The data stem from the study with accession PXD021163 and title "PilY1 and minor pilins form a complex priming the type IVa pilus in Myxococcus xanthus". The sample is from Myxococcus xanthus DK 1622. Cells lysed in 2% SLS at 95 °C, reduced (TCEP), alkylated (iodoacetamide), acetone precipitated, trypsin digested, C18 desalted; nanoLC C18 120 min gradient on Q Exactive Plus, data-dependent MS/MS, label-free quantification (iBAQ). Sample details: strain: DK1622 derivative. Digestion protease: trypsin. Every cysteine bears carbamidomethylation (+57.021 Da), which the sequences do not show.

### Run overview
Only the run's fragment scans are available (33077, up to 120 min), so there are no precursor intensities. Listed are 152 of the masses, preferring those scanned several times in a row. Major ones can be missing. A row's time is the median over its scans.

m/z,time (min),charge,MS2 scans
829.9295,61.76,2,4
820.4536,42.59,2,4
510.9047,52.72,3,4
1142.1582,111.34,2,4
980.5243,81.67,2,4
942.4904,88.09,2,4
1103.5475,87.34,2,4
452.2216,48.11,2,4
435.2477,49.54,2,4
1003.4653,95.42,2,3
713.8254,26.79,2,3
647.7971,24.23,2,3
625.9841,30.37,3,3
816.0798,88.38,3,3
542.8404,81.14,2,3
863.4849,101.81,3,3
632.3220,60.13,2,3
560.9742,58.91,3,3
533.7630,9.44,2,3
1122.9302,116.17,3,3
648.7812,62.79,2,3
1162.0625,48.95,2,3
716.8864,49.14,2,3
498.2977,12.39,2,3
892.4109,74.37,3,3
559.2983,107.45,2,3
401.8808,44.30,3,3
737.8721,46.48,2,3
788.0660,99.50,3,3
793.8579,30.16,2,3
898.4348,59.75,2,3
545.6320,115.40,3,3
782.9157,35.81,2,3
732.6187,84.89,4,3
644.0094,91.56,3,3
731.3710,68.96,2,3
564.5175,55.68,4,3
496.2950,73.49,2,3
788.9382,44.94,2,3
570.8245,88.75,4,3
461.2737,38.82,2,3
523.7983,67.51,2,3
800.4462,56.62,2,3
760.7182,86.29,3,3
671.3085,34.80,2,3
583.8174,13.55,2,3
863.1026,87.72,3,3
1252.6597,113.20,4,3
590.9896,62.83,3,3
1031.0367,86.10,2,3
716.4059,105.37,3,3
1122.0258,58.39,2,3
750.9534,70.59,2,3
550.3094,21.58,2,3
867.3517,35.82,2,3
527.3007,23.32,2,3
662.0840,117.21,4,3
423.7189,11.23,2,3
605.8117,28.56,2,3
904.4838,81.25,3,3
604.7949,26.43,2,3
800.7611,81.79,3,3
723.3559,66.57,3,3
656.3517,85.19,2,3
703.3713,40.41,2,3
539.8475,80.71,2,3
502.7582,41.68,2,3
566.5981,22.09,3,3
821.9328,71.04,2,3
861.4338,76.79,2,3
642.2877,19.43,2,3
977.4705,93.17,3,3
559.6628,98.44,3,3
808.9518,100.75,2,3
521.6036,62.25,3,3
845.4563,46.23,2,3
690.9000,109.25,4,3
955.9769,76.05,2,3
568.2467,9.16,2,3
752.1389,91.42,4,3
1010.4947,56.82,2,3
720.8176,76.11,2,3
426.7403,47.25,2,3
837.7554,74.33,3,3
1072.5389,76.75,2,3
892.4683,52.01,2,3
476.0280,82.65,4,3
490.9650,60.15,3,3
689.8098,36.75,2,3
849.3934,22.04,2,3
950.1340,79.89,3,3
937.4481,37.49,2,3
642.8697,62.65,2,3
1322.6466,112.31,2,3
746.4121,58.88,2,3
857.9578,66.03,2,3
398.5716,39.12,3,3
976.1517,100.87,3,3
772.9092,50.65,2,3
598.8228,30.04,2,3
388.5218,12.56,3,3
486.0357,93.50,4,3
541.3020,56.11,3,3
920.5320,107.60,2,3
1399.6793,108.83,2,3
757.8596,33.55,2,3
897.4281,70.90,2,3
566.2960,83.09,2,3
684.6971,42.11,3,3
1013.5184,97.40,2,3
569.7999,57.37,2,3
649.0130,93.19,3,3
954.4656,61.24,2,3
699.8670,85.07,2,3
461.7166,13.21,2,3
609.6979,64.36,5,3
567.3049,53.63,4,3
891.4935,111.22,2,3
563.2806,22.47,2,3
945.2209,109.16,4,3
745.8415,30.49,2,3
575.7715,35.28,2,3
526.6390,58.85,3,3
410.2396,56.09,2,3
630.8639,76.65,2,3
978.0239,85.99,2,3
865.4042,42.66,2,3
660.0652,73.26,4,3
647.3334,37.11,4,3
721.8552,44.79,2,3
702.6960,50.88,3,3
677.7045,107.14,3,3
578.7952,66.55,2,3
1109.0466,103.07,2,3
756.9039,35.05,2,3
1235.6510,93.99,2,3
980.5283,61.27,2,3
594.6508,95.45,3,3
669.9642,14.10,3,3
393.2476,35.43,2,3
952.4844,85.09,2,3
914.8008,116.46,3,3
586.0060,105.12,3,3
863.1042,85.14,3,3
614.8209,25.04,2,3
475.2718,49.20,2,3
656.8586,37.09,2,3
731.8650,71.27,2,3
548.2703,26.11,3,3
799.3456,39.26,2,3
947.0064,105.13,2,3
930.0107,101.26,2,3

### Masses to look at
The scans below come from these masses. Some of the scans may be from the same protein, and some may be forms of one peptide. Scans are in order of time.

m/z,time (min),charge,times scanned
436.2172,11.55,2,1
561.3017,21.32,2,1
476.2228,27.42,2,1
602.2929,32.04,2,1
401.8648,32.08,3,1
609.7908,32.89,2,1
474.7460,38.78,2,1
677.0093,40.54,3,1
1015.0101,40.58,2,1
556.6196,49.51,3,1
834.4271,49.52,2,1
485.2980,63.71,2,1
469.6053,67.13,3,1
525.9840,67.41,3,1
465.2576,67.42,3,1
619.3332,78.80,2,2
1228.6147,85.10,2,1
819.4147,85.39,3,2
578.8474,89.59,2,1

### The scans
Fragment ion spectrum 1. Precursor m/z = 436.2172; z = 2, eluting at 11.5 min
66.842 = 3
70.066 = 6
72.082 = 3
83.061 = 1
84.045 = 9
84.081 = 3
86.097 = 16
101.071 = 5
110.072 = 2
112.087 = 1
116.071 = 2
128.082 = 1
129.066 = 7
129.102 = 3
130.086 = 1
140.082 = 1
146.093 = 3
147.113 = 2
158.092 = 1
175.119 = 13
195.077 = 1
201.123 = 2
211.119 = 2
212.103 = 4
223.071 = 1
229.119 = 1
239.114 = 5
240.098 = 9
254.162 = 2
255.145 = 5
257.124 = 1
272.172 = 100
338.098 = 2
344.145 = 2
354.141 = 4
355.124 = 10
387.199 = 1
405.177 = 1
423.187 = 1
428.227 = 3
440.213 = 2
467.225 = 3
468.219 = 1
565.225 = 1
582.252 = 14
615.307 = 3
First choice: QQDLDPR, 99%
Source protein: FIST domain protein (MXAN_0734, Q1DEC3)
Peak labels: 70.066: imm(P), 84.045: imm(Q-NH3), 86.097: imm(L/I), 101.071: a1, 112.087: imm(R-NH3), 158.092: y1-NH3, 175.119: y1, 201.123: int(DL-CO), 229.119: int(DL), 239.114: b2-H2O, 240.098: b2-NH3, 254.162: y2-H2O, 255.145: y2-NH3, 257.124: b2, 272.172: y2, 344.145: int(DLD), 354.141: b3-H2O, 355.124: b3-NH3, 387.199: y3, 467.225: b4-H2O, 582.252: b5-H2O, 615.307: y5

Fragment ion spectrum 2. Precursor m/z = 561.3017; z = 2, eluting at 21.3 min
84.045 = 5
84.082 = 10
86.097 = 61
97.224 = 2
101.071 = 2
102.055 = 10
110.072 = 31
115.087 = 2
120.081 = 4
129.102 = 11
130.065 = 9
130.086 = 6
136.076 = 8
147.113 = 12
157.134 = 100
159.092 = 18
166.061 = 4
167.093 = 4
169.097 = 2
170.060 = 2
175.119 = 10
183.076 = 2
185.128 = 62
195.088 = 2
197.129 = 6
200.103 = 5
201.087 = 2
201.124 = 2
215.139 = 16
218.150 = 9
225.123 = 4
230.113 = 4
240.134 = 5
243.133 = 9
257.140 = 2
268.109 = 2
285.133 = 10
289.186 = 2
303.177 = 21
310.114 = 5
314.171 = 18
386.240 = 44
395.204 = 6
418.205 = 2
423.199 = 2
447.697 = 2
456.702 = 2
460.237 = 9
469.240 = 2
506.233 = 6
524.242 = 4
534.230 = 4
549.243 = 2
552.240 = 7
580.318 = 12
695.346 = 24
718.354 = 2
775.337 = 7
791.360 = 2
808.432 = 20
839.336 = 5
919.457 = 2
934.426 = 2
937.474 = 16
First choice: ALEIDGHPAAK, 99%
Source protein: FIST domain protein (MXAN_0734, Q1DEC3)
Peak labels: 84.045: imm(E-H2O), 84.082: imm(K-NH3), 86.097: imm(L/I), 102.055: imm(E), 110.072: imm(H), 129.102: y1-H2O, 130.086: y1-NH3, 147.113: y1, 157.134: a2, 167.093: int(GH-CO), 169.097: int(PA), 185.128: b2, 195.088: int(GH), 201.124: y2-NH3, 215.139: int(LE-CO), 218.150: y2, 225.123: int(LE-H2O), 240.134: int(PAA), 243.133: int(LE), 289.186: y3, 310.114: int(DGH), 314.171: b3, 386.240: y4, 423.199: int(IDGH), 460.237: y9-H2O^2+, 469.240: y9^2+, 580.318: y6, 695.346: y7, 718.354: b7-H2O, 808.432: y8, 919.457: y9-H2O, 937.474: y9

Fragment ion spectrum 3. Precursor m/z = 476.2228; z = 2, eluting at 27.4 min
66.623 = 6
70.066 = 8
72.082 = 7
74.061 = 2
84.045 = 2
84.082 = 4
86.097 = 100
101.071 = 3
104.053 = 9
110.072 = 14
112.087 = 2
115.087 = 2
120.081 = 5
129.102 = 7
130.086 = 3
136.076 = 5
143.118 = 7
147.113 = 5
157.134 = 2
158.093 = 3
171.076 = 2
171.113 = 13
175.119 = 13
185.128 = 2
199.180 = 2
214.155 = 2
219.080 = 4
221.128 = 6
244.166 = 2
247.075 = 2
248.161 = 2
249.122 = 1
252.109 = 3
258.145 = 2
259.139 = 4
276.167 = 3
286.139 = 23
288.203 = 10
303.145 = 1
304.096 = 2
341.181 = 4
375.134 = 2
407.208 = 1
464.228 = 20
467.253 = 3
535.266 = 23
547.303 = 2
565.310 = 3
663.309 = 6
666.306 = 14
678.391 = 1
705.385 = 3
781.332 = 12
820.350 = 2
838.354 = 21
First choice: LGDMAGMTR, 99%
Source protein: FIST domain protein (MXAN_0734, Q1DEC3)
Peak labels: 74.061: imm(T), 86.097: imm(L/I), 104.053: imm(M), 112.087: imm(R-NH3), 143.118: a2, 158.093: y1-NH3, 171.113: b2, 175.119: y1, 219.080: int(DM-CO), 247.075: int(DM), 258.145: a3, 259.139: y2-NH3, 276.167: y2, 286.139: b3, 304.096: int(GDM), 375.134: int(GDMA), 407.208: y3, 464.228: y4, 535.266: y5, 666.306: y6, 781.332: y7, 820.350: y8-H2O, 838.354: y8

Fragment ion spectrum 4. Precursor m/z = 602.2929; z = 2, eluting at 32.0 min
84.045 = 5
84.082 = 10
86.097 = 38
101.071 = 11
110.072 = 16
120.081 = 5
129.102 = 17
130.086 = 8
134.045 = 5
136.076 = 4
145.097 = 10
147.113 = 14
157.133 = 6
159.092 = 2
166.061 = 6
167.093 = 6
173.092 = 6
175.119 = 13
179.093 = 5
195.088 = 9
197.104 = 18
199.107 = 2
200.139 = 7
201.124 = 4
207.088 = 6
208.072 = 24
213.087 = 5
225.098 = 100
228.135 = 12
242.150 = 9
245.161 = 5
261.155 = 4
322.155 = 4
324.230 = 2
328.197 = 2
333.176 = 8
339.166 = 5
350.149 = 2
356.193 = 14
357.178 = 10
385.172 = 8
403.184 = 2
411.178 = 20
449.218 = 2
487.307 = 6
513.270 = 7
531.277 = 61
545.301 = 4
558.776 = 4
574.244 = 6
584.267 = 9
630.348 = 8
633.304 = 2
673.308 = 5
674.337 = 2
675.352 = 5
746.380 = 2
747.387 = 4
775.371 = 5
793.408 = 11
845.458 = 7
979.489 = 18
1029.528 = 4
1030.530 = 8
First choice: SHWYVPTGEK, 99%
Source protein: FIST domain protein (MXAN_0734, Q1DEC3)
Peak labels: 84.045: imm(E-H2O), 84.082: imm(K-NH3), 110.072: imm(H), 129.102: y1-H2O, 130.086: y1-NH3, 136.076: imm(Y), 147.113: y1, 159.092: imm(W), 197.104: a2, 199.107: int(PT), 207.088: b2-H2O, 225.098: b2, 322.155: int(WY-CO), 333.176: y3, 350.149: int(WY), 385.172: int(PTGE), 411.178: b3, 449.218: int(WYV), 513.270: y5-H2O, 531.277: y5, 558.776: y9^2+, 574.244: b4, 630.348: y6, 673.308: b5, 793.408: y7, 979.489: y8

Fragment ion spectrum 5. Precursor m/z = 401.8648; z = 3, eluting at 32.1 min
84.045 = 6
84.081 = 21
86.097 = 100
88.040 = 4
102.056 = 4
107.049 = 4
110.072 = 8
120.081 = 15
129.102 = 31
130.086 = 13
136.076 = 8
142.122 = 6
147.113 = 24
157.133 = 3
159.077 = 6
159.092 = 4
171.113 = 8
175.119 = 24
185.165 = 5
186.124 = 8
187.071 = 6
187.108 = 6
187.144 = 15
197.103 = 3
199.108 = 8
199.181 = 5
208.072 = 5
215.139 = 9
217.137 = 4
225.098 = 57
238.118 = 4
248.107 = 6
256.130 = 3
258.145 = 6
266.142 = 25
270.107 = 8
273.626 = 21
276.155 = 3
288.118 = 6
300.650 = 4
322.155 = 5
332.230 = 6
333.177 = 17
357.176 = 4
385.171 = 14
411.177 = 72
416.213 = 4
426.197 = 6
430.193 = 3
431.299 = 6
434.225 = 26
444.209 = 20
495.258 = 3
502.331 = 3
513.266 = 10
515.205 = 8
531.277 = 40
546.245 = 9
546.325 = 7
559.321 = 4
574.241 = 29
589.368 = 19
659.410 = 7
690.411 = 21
Same neutral mass as scan 4, at another charge and at about the same time. Recurring here: that scan's b2, b3, b4, y1, y3 and y5.
First choice: SHWYVPTGEK, 99%
Source protein: FIST domain protein (MXAN_0734, Q1DEC3)
Peak labels: 84.045: imm(E-H2O), 84.081: imm(K-NH3), 102.056: imm(E), 110.072: imm(H), 129.102: y1-H2O, 130.086: y1-NH3, 136.076: imm(Y), 147.113: y1, 159.077: int(TG), 159.092: imm(W), 171.113: int(PT-CO), 187.071: int(GE), 197.103: a2, 199.108: int(PT), 225.098: b2, 238.118: int(PTG-H2O), 256.130: int(PTG), 258.145: y2-H2O, 266.142: y5^2+, 270.107: int(TGE-H2O), 276.155: y2, 288.118: int(TGE), 333.177: y3, 385.171: int(PTGE), 411.177: b3, 416.213: y4-H2O, 434.225: y4, 513.266: y5-H2O, 531.277: y5, 546.245: a4, 574.241: b4

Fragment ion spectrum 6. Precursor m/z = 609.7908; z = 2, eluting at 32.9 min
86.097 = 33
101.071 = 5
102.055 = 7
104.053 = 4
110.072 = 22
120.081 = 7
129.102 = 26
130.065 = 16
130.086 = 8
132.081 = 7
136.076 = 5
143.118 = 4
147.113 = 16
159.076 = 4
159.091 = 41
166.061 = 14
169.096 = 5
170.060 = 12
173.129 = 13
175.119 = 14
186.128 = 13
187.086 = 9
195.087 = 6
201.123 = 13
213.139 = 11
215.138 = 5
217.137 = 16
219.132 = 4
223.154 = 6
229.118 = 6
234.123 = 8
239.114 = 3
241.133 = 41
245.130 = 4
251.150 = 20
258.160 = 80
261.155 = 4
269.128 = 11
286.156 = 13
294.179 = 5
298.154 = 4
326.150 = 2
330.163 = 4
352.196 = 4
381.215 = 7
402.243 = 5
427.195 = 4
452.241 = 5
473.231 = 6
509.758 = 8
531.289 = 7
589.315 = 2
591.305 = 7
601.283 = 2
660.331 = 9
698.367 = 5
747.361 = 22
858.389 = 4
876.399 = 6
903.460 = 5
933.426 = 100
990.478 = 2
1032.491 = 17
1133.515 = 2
First choice: WVGESEENLR, 99%
Source protein: ATP-dependent metalloprotease, FtsH family (MXAN_2898, Q1D8B4)
Peak labels: 86.097: imm(L/I), 102.055: imm(E), 159.091: imm(W), 175.119: y1, 258.160: a2, 286.156: b2, 402.243: y3, 531.289: y4, 601.283: prec-NH3^2+, 660.331: y5, 747.361: y6, 858.389: y7-H2O, 876.399: y7, 933.426: y8, 1032.491: y9

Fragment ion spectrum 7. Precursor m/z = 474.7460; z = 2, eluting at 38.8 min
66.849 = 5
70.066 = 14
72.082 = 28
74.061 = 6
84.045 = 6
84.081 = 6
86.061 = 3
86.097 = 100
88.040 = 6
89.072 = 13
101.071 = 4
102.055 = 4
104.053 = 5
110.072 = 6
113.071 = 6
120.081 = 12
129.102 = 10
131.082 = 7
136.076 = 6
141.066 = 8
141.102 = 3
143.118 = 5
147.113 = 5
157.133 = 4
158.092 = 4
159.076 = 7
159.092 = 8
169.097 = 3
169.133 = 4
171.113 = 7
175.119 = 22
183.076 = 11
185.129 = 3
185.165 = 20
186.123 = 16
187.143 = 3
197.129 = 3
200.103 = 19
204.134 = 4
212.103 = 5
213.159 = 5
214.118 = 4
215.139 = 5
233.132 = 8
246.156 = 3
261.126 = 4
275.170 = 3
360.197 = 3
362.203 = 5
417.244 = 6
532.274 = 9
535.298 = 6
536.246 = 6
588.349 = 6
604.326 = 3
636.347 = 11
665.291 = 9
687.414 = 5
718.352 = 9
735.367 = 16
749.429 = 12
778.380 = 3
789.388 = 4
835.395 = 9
First choice: LGLEMTER, 99%
Source protein: ATP-dependent metalloprotease, FtsH family (MXAN_2898, Q1D8B4)
Peak labels: 74.061: imm(T), 84.045: imm(E-H2O), 86.097: imm(L/I), 102.055: imm(E), 104.053: imm(M), 143.118: a2, 158.092: y1-NH3, 171.113: b2, 175.119: y1, 536.246: y4, 665.291: y5, 778.380: y6, 835.395: y7

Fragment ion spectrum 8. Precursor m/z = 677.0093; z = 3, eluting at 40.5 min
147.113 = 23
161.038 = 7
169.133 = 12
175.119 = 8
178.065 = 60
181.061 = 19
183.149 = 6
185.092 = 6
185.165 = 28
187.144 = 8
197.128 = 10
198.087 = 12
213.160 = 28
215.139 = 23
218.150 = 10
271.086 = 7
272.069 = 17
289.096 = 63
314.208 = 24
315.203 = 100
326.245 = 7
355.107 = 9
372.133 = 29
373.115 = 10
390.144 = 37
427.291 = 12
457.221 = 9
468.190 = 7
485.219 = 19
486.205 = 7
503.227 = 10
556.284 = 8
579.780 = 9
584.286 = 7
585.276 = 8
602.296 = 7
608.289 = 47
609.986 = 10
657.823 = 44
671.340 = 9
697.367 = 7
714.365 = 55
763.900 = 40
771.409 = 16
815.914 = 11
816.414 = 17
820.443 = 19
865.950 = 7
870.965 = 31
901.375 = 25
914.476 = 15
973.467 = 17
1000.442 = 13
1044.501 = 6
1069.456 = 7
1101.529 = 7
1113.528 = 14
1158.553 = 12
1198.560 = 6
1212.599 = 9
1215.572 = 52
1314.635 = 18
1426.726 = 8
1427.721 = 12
First choice: CQTLVLVGGGASDANRDPAK, 99%
Source protein: FIST domain protein (MXAN_0734, Q1DEC3)
Peak labels: 147.113: y1, 185.165: int(LV-CO), 187.144: int(TL-CO), 197.128: int(TL-H2O), 213.160: int(LV), 215.139: int(TL), 218.150: y2, 271.086: b2-H2O, 272.069: b2-NH3, 289.096: b2, 314.208: int(TLV), 315.203: y3, 326.245: int(LVL), 372.133: b3-H2O, 373.115: b3-NH3, 390.144: b3, 427.291: int(TLVL), 485.219: b4-H2O, 486.205: b4-NH3, 503.227: b4, 579.780: y12^2+, 584.286: b5-H2O, 602.296: b5, 608.289: y13^2+, 657.823: y14^2+, 671.340: prec-NH3^3+, 697.367: b6-H2O, 714.365: y15^2+, 763.900: y16^2+, 771.409: y7, 820.443: y17^2+, 870.965: y18^2+, 973.467: y9, 1044.501: y10, 1101.529: y11, 1158.553: y12, 1215.572: y13, 1314.635: y14, 1427.721: y15

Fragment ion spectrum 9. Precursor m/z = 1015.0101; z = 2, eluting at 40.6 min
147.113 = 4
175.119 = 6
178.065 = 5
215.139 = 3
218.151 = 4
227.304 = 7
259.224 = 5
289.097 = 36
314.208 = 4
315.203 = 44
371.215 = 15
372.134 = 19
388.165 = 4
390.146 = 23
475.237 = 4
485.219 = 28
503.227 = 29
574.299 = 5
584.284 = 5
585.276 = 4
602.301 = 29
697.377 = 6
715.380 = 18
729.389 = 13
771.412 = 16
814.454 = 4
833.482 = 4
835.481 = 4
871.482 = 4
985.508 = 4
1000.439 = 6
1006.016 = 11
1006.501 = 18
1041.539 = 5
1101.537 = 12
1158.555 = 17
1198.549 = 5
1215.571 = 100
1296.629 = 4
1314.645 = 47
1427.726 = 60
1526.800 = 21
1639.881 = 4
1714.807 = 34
The same neutral mass as scan 8, in a different charge state and at about the same time. Recurring here: that scan's y2, y3, y7, y11, y12, y13, y14 and y15.
First choice: CQTLVLVGGGASDANRDPAK, 99%
Source protein: FIST domain protein (MXAN_0734, Q1DEC3)
Peak labels: 147.113: y1, 215.139: int(TL), 218.151: y2, 289.097: b2, 314.208: int(TLV), 315.203: y3, 372.134: b3-H2O, 390.146: b3, 475.237: a4, 485.219: b4-H2O, 503.227: b4, 584.284: b5-H2O, 585.276: b5-NH3, 602.301: b5, 697.377: b6-H2O, 715.380: b6, 771.412: y7, 814.454: b7, 871.482: b8, 985.508: b10, 1006.016: prec-H2O^2+, 1006.501: prec-NH3^2+, 1101.537: y11, 1158.555: y12, 1198.549: y13-NH3, 1215.571: y13, 1296.629: y14-H2O, 1314.645: y14, 1427.726: y15, 1526.800: y16, 1639.881: y17, 1714.807: b17

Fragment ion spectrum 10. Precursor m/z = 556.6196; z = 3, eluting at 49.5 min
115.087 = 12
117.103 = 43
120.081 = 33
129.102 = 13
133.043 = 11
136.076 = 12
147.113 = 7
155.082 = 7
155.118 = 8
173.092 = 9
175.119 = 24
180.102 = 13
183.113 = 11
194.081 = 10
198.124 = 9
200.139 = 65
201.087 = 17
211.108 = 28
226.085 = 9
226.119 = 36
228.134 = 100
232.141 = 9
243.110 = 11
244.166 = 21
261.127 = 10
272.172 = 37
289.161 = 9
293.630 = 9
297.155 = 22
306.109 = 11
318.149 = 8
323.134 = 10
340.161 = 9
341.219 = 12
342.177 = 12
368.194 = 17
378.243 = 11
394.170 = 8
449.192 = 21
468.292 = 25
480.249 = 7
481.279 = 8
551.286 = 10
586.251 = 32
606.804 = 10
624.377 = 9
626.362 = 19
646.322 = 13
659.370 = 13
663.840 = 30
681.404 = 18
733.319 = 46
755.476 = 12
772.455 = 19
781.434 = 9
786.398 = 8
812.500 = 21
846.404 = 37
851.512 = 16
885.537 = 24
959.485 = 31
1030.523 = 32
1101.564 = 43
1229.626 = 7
First choice: VQNPQAALLFHCGGR, 99%
Source protein: FIST domain protein (MXAN_0734, Q1DEC3)
Peak labels: 120.081: imm(F), 133.043: imm(C(cam)), 175.119: y1, 198.124: int(PQ-CO), 200.139: a2, 211.108: b2-NH3, 226.119: int(PQ), 228.134: b2, 232.141: y2, 243.110: int(QN), 289.161: y3, 293.630: y5^2+, 297.155: int(PQA), 340.161: int(QNP), 342.177: b3, 368.194: int(PQAA), 449.192: y4, 480.249: y8^2+, 481.279: int(PQAAL), 551.286: y10^2+, 586.251: y5, 606.804: y11-NH3^2+, 663.840: y12^2+, 733.319: y6, 846.404: y7, 959.485: y8, 1030.523: y9, 1101.564: y10, 1229.626: y11

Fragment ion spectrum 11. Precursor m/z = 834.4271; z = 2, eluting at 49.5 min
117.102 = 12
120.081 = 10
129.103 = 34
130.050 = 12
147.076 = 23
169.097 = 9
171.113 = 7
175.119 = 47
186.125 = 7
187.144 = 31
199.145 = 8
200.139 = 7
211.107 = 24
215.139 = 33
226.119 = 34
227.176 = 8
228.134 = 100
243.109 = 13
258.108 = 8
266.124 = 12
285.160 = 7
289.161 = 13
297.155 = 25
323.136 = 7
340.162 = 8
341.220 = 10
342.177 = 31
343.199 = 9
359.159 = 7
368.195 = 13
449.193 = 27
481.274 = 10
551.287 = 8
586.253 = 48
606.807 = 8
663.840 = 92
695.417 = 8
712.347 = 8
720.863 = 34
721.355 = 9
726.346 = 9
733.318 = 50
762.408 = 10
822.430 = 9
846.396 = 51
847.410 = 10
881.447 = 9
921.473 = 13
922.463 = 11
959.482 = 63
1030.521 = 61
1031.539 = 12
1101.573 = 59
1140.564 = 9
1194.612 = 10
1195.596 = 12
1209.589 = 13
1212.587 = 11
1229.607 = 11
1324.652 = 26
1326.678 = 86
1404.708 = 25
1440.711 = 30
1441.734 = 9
The same neutral mass as scan 10, in a different charge state and at about the same time. The peaks in common include scan 10's y6, y7, y8, y9, y10, y10^2+, y11 and y12^2+.
First choice: VQNPQAALLFHCGGR, 99%
Source protein: FIST domain protein (MXAN_0734, Q1DEC3)
Peak labels: 120.081: imm(F), 175.119: y1, 200.139: a2, 211.107: b2-NH3, 226.119: int(PQ), 227.176: int(LL), 228.134: b2, 243.109: int(QN), 289.161: y3, 297.155: int(PQA), 340.162: int(QNP), 342.177: b3, 368.195: int(PQAA), 449.193: y4, 481.274: int(PQAAL), 551.287: y10^2+, 586.253: y5, 606.807: y11-NH3^2+, 663.840: y12^2+, 712.347: y13-NH3^2+, 720.863: y13^2+, 733.318: y6, 846.396: y7, 959.482: y8, 1030.521: y9, 1101.573: y10, 1212.587: y11-NH3, 1229.607: y11, 1326.678: y12, 1440.711: y13

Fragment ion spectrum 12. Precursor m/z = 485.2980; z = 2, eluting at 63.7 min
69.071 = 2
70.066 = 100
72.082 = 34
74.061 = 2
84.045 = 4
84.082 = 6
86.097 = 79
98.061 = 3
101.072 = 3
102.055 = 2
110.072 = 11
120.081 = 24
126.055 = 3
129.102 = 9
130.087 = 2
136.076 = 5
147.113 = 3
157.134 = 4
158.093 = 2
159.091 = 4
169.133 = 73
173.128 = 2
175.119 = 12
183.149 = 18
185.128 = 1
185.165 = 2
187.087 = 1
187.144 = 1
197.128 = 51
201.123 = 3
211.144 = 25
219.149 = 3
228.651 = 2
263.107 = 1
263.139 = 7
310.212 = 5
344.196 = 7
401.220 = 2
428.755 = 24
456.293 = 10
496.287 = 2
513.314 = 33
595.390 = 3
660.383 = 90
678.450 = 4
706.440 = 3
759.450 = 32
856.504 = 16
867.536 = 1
First choice: IPVFGPALR, 99%
Source protein: 1-acyl-sn-glycerol-3-phosphate acyltransferase (MXAN_5578, Q1D0V6)
Peak labels: 70.066: imm(P), 72.082: imm(V), 86.097: imm(L/I), 120.081: imm(F), 157.134: int(AL-CO), 158.093: y1-NH3, 169.133: int(PV-CO), 175.119: y1, 183.149: a2, 185.128: int(AL), 197.128: int(PV), 211.144: b2, 228.651: y4^2+, 310.212: b3, 344.196: int(PVF), 401.220: int(PVFG), 428.755: y8^2+, 456.293: y4, 496.287: b5-H2O, 513.314: y5, 660.383: y6, 759.450: y7, 856.504: y8

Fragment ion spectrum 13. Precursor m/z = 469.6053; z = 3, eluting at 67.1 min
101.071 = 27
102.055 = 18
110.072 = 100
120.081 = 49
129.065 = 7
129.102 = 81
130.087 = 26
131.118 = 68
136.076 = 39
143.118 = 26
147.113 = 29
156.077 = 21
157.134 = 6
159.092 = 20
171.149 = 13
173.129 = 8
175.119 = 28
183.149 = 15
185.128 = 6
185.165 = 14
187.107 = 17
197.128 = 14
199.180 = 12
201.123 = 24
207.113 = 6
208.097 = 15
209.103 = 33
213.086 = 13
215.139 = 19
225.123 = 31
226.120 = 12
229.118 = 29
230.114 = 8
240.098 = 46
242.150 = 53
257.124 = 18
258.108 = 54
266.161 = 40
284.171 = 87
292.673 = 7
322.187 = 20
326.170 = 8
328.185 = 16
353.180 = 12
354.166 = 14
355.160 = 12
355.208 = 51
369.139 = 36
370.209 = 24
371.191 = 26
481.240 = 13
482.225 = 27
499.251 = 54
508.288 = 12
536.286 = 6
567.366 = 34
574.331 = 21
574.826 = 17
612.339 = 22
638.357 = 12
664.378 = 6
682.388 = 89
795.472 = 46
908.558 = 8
First choice: LQQEILDVLAHK, 99%
Source protein: ATP-dependent metalloprotease, FtsH family (MXAN_2898, Q1D8B4)
Peak labels: 101.071: imm(Q), 102.055: imm(E), 110.072: imm(H), 129.102: y1-H2O, 130.087: y1-NH3, 147.113: y1, 157.134: int(LA-CO), 185.128: int(LA), 201.123: int(LD-CO), 209.103: int(AH), 225.123: b2-NH3, 229.118: int(LD), 230.114: int(QE-CO), 240.098: int(QE-H2O), 242.150: b2, 257.124: int(QQ), 258.108: int(QE), 266.161: y2-H2O, 284.171: y2, 322.187: int(LAH), 328.185: int(LDV), 353.180: b3-NH3, 355.208: y3, 370.209: b3, 371.191: int(QEI), 481.240: b4-H2O, 482.225: b4-NH3, 499.251: b4, 567.366: y5, 574.331: y10-H2O^2+, 612.339: b5, 638.357: y11-H2O^2+, 664.378: y6-H2O, 682.388: y6, 795.472: y7, 908.558: y8

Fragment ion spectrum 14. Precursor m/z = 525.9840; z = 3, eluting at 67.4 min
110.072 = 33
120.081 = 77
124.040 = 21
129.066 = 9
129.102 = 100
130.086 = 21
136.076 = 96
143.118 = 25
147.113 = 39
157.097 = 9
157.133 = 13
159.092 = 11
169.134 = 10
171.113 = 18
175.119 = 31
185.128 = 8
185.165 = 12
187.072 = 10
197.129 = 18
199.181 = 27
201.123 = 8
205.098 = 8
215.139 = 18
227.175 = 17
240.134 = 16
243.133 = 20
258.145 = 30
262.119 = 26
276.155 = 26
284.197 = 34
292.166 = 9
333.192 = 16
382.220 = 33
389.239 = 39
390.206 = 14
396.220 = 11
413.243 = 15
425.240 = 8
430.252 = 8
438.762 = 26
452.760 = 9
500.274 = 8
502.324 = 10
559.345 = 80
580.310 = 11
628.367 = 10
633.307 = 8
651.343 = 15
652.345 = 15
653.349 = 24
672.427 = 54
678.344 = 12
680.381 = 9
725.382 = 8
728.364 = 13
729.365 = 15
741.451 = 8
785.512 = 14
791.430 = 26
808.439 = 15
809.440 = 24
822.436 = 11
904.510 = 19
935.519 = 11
First choice: YKKEELLLGILEK, 99%
Source protein: FIST domain protein (MXAN_0734, Q1DEC3)
Peak labels: 129.102: y1-H2O, 130.086: y1-NH3, 136.076: imm(Y), 147.113: y1, 258.145: y2-H2O, 276.155: y2, 284.197: int(LLG), 292.166: b2, 389.239: y3, 396.220: b6^2+, 413.243: int(GILE), 452.760: b7^2+, 500.274: int(KEEL), 502.324: y4, 559.345: y5, 672.427: y6, 678.344: b5, 785.512: y7, 791.430: b6, 904.510: b7

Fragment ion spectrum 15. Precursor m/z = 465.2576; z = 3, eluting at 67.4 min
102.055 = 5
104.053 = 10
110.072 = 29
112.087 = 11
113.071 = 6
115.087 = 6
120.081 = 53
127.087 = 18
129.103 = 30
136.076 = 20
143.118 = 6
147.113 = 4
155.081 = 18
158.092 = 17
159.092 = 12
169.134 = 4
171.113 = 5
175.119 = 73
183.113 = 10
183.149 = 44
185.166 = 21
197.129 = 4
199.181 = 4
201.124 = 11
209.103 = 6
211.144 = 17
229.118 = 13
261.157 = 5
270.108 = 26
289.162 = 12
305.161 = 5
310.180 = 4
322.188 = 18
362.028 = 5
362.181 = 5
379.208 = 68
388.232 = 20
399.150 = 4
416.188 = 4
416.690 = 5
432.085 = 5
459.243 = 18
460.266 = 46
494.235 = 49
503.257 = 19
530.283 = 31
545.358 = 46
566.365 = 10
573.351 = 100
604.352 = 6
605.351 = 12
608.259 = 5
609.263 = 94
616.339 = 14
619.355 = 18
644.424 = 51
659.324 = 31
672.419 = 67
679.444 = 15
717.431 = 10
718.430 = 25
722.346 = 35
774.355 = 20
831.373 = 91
First choice: RFVGLVIDDGFR, 99%
Source protein: FIST domain protein (MXAN_0734, Q1DEC3)
Peak labels: 112.087: imm(R-NH3), 120.081: imm(F), 143.118: int(GL-CO), 158.092: y1-NH3, 171.113: int(GL), 175.119: y1, 201.124: int(ID-CO), 229.118: int(ID), 305.161: y2-NH3, 322.188: y2, 362.181: y3-NH3, 379.208: y3, 459.243: y8-NH3^2+, 460.266: b4, 494.235: y4, 545.358: a5, 573.351: b5, 609.263: y5, 644.424: a6, 672.419: b6, 722.346: y6

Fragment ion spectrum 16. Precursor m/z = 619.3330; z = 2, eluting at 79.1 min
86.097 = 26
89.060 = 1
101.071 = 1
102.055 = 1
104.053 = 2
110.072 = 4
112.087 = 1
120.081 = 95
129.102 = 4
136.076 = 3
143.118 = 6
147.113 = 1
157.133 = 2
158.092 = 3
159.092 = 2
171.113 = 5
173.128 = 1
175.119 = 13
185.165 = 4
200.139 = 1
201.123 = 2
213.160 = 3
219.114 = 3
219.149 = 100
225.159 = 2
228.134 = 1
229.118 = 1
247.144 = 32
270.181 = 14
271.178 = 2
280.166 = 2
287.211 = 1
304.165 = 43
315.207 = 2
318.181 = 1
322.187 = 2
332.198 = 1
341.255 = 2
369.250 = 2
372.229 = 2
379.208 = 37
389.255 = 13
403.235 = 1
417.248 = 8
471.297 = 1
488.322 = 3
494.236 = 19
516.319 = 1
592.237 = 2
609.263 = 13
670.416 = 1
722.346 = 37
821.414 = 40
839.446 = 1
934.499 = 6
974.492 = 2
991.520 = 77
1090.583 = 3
Against scan 15, this peptide measures about 156.10 Da lighter. The peaks in common include that scan's y1, y2, y3, y4, y5 and y6. Shifted by that mass: scan 15's b4 to 304.165 (b3 here), b5 to 417.248 (b4 here), b6 to 516.319 (b5 here).
First choice: FVGLVIDDGFR, 99%
Source protein: FIST domain protein (MXAN_0734, Q1DEC3)
Peak labels: 86.097: imm(L/I), 112.087: imm(R-NH3), 120.081: imm(F), 143.118: int(GL-CO), 158.092: y1-NH3, 171.113: int(GL), 175.119: y1, 185.165: int(LV-CO), 201.123: int(ID-CO), 213.160: int(LV), 219.149: a2, 229.118: int(ID), 247.144: b2, 270.181: int(VGL), 304.165: b3, 322.187: y2, 369.250: int(VGLV), 379.208: y3, 389.255: a4, 417.248: b4, 488.322: a5, 494.236: y4, 516.319: b5, 592.237: y5-NH3, 609.263: y5, 722.346: y6, 821.414: y7, 934.499: y8, 974.492: y9-NH3, 991.520: y9, 1090.583: y10

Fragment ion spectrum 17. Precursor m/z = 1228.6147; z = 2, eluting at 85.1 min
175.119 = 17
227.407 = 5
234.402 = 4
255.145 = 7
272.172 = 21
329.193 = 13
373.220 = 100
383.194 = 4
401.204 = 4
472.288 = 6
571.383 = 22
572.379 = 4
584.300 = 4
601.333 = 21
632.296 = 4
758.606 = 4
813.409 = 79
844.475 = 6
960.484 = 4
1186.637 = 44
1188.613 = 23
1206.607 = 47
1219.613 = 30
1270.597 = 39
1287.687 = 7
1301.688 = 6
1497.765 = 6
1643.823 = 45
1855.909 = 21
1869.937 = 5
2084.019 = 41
First choice: TTLREPDAAAEDLLSQLGSDTPR, 90%
Source protein: FIST domain protein (MXAN_0734, Q1DEC3)
Peak labels: 175.119: y1, 255.145: y2-NH3, 272.172: y2, 373.220: y3, 472.288: b4, 584.300: b5-NH3, 601.333: b5, 632.296: y6, 813.409: b7, 960.484: y9, 1186.637: y11, 1219.613: prec-H2O^2+, 1270.597: b12, 1301.688: y12, 1643.823: y16, 1855.909: y18, 2084.019: b20

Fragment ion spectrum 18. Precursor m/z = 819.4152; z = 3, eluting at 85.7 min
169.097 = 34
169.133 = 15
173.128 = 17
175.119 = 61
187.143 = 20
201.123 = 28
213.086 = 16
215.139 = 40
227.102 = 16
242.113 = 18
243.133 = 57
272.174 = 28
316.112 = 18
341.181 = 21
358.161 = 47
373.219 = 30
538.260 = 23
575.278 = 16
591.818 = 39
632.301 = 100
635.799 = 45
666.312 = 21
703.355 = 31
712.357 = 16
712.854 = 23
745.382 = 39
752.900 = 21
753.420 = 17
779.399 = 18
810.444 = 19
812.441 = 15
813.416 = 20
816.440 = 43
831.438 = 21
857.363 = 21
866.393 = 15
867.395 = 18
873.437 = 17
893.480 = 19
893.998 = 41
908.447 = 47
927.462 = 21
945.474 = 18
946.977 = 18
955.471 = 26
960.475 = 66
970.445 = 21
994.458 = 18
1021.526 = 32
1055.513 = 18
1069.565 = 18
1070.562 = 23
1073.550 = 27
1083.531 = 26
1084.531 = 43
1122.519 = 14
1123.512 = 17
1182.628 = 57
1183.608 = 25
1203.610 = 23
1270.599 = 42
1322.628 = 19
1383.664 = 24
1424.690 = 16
Same neutral mass as scan 17, at another charge. Recurring here: that scan's b7, b12, y1, y2, y3, y6 and y9.
First choice: TTLREPDAAAEDLLSQLGSDTPR, 98%
Source protein: FIST domain protein (MXAN_0734, Q1DEC3)
Peak labels: 175.119: y1, 272.174: y2, 316.112: int(AED), 341.181: b6-NH3^2+, 358.161: int(EDL), 373.219: y3, 575.278: y5, 632.301: y6, 635.799: b12^2+, 745.382: y7, 813.416: b7, 873.437: y8, 955.471: b9, 960.475: y9, 1073.550: y10, 1084.531: b21-NH3^2+, 1270.599: b12, 1383.664: b13

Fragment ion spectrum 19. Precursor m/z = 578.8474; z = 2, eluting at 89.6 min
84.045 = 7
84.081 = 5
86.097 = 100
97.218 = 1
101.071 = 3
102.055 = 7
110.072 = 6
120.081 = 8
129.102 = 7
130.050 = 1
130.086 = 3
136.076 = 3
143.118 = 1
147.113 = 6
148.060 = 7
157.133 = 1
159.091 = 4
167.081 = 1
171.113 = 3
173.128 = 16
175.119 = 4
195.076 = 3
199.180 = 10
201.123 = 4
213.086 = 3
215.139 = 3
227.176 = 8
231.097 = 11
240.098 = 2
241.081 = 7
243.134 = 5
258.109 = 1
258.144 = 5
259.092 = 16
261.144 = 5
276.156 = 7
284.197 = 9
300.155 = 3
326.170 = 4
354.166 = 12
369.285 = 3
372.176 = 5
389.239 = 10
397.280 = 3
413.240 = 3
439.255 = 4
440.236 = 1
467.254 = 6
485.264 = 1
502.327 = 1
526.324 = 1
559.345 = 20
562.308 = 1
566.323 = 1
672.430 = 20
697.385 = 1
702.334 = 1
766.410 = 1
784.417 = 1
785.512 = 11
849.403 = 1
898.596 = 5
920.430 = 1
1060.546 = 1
Relative to scan 14, the neutral mass is about 419.25 Da lighter. The peaks in common include scan 14's y1, y2, y3, y4, y5, y6 and y7. Shifted by that mass: scan 14's b5 to 259.092 (b2 here), b6 to 372.176 (b3 here), b7 to 485.264 (b4 here).
First choice: EELLLGILEK, 99%
Source protein: FIST domain protein (MXAN_0734, Q1DEC3)
Peak labels: 84.045: imm(E-H2O), 84.081: imm(K-NH3), 86.097: imm(L/I), 102.055: a1, 129.102: y1-H2O, 130.086: y1-NH3, 143.118: int(LG-CO), 147.113: y1, 171.113: int(LG), 199.180: int(LL-CO), 215.139: int(EL-CO), 227.176: int(LL), 231.097: a2, 241.081: b2-H2O, 243.134: int(EL), 258.144: y2-H2O, 259.092: b2, 276.156: y2, 284.197: int(LLG), 354.166: b3-H2O, 372.176: b3, 389.239: y3, 397.280: int(LLLG), 413.240: int(GILE), 467.254: b4-H2O, 485.264: b4, 502.327: y4, 559.345: y5, 672.430: y6, 785.512: y7, 898.596: y8

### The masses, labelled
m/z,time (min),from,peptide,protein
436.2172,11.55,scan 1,QQDLDPR,FIST domain protein (Q1DEC3)
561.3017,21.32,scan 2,ALEIDGHPAAK,FIST domain protein (Q1DEC3)
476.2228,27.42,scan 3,LGDMAGMTR,FIST domain protein (Q1DEC3)
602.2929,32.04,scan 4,SHWYVPTGEK,FIST domain protein (Q1DEC3)
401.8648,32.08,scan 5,SHWYVPTGEK,FIST domain protein (Q1DEC3)
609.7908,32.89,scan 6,WVGESEENLR,"ATP-dependent metalloprotease, FtsH family (Q1D8B4)"
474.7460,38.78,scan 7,LGLEMTER,"ATP-dependent metalloprotease, FtsH family (Q1D8B4)"
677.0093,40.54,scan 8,CQTLVLVGGGASDANRDPAK,FIST domain protein (Q1DEC3)
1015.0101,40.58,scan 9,CQTLVLVGGGASDANRDPAK,FIST domain protein (Q1DEC3)
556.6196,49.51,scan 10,VQNPQAALLFHCGGR,FIST domain protein (Q1DEC3)
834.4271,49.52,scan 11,VQNPQAALLFHCGGR,FIST domain protein (Q1DEC3)
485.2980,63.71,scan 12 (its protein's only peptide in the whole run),IPVFGPALR,1-acyl-sn-glycerol-3-phosphate acyltransferase (Q1D0V6) (rests on one peptide)
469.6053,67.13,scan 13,LQQEILDVLAHK,"ATP-dependent metalloprotease, FtsH family (Q1D8B4)"
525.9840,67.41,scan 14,YKKEELLLGILEK,FIST domain protein (Q1DEC3)
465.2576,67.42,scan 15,RFVGLVIDDGFR,FIST domain protein (Q1DEC3)
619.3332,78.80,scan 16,FVGLVIDDGFR,FIST domain protein (Q1DEC3)
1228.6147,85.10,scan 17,TTLREPDAAAEDLLSQLGSDTPR,FIST domain protein (Q1DEC3)
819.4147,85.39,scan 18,TTLREPDAAAEDLLSQLGSDTPR,FIST domain protein (Q1DEC3)
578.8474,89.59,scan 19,EELLLGILEK,FIST domain protein (Q1DEC3)

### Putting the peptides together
- Scans 1, 2, 3, 4, 5, 8, 9, 10, 11, 14, 15, 16, 17, 18 and 19: 11 peptides of FIST domain protein (MXAN_0734, Q1DEC3). These scans cover residues 6-28, 118-169, 201-210, 223-233, 298-306 and 317-331 of its 381 residues.
- Scans 6, 7 and 13: 3 peptides of ATP-dependent metalloprotease, FtsH family (MXAN_2898, Q1D8B4). These scans cover residues 261-272, 329-338 and 440-447 of its 706 residues.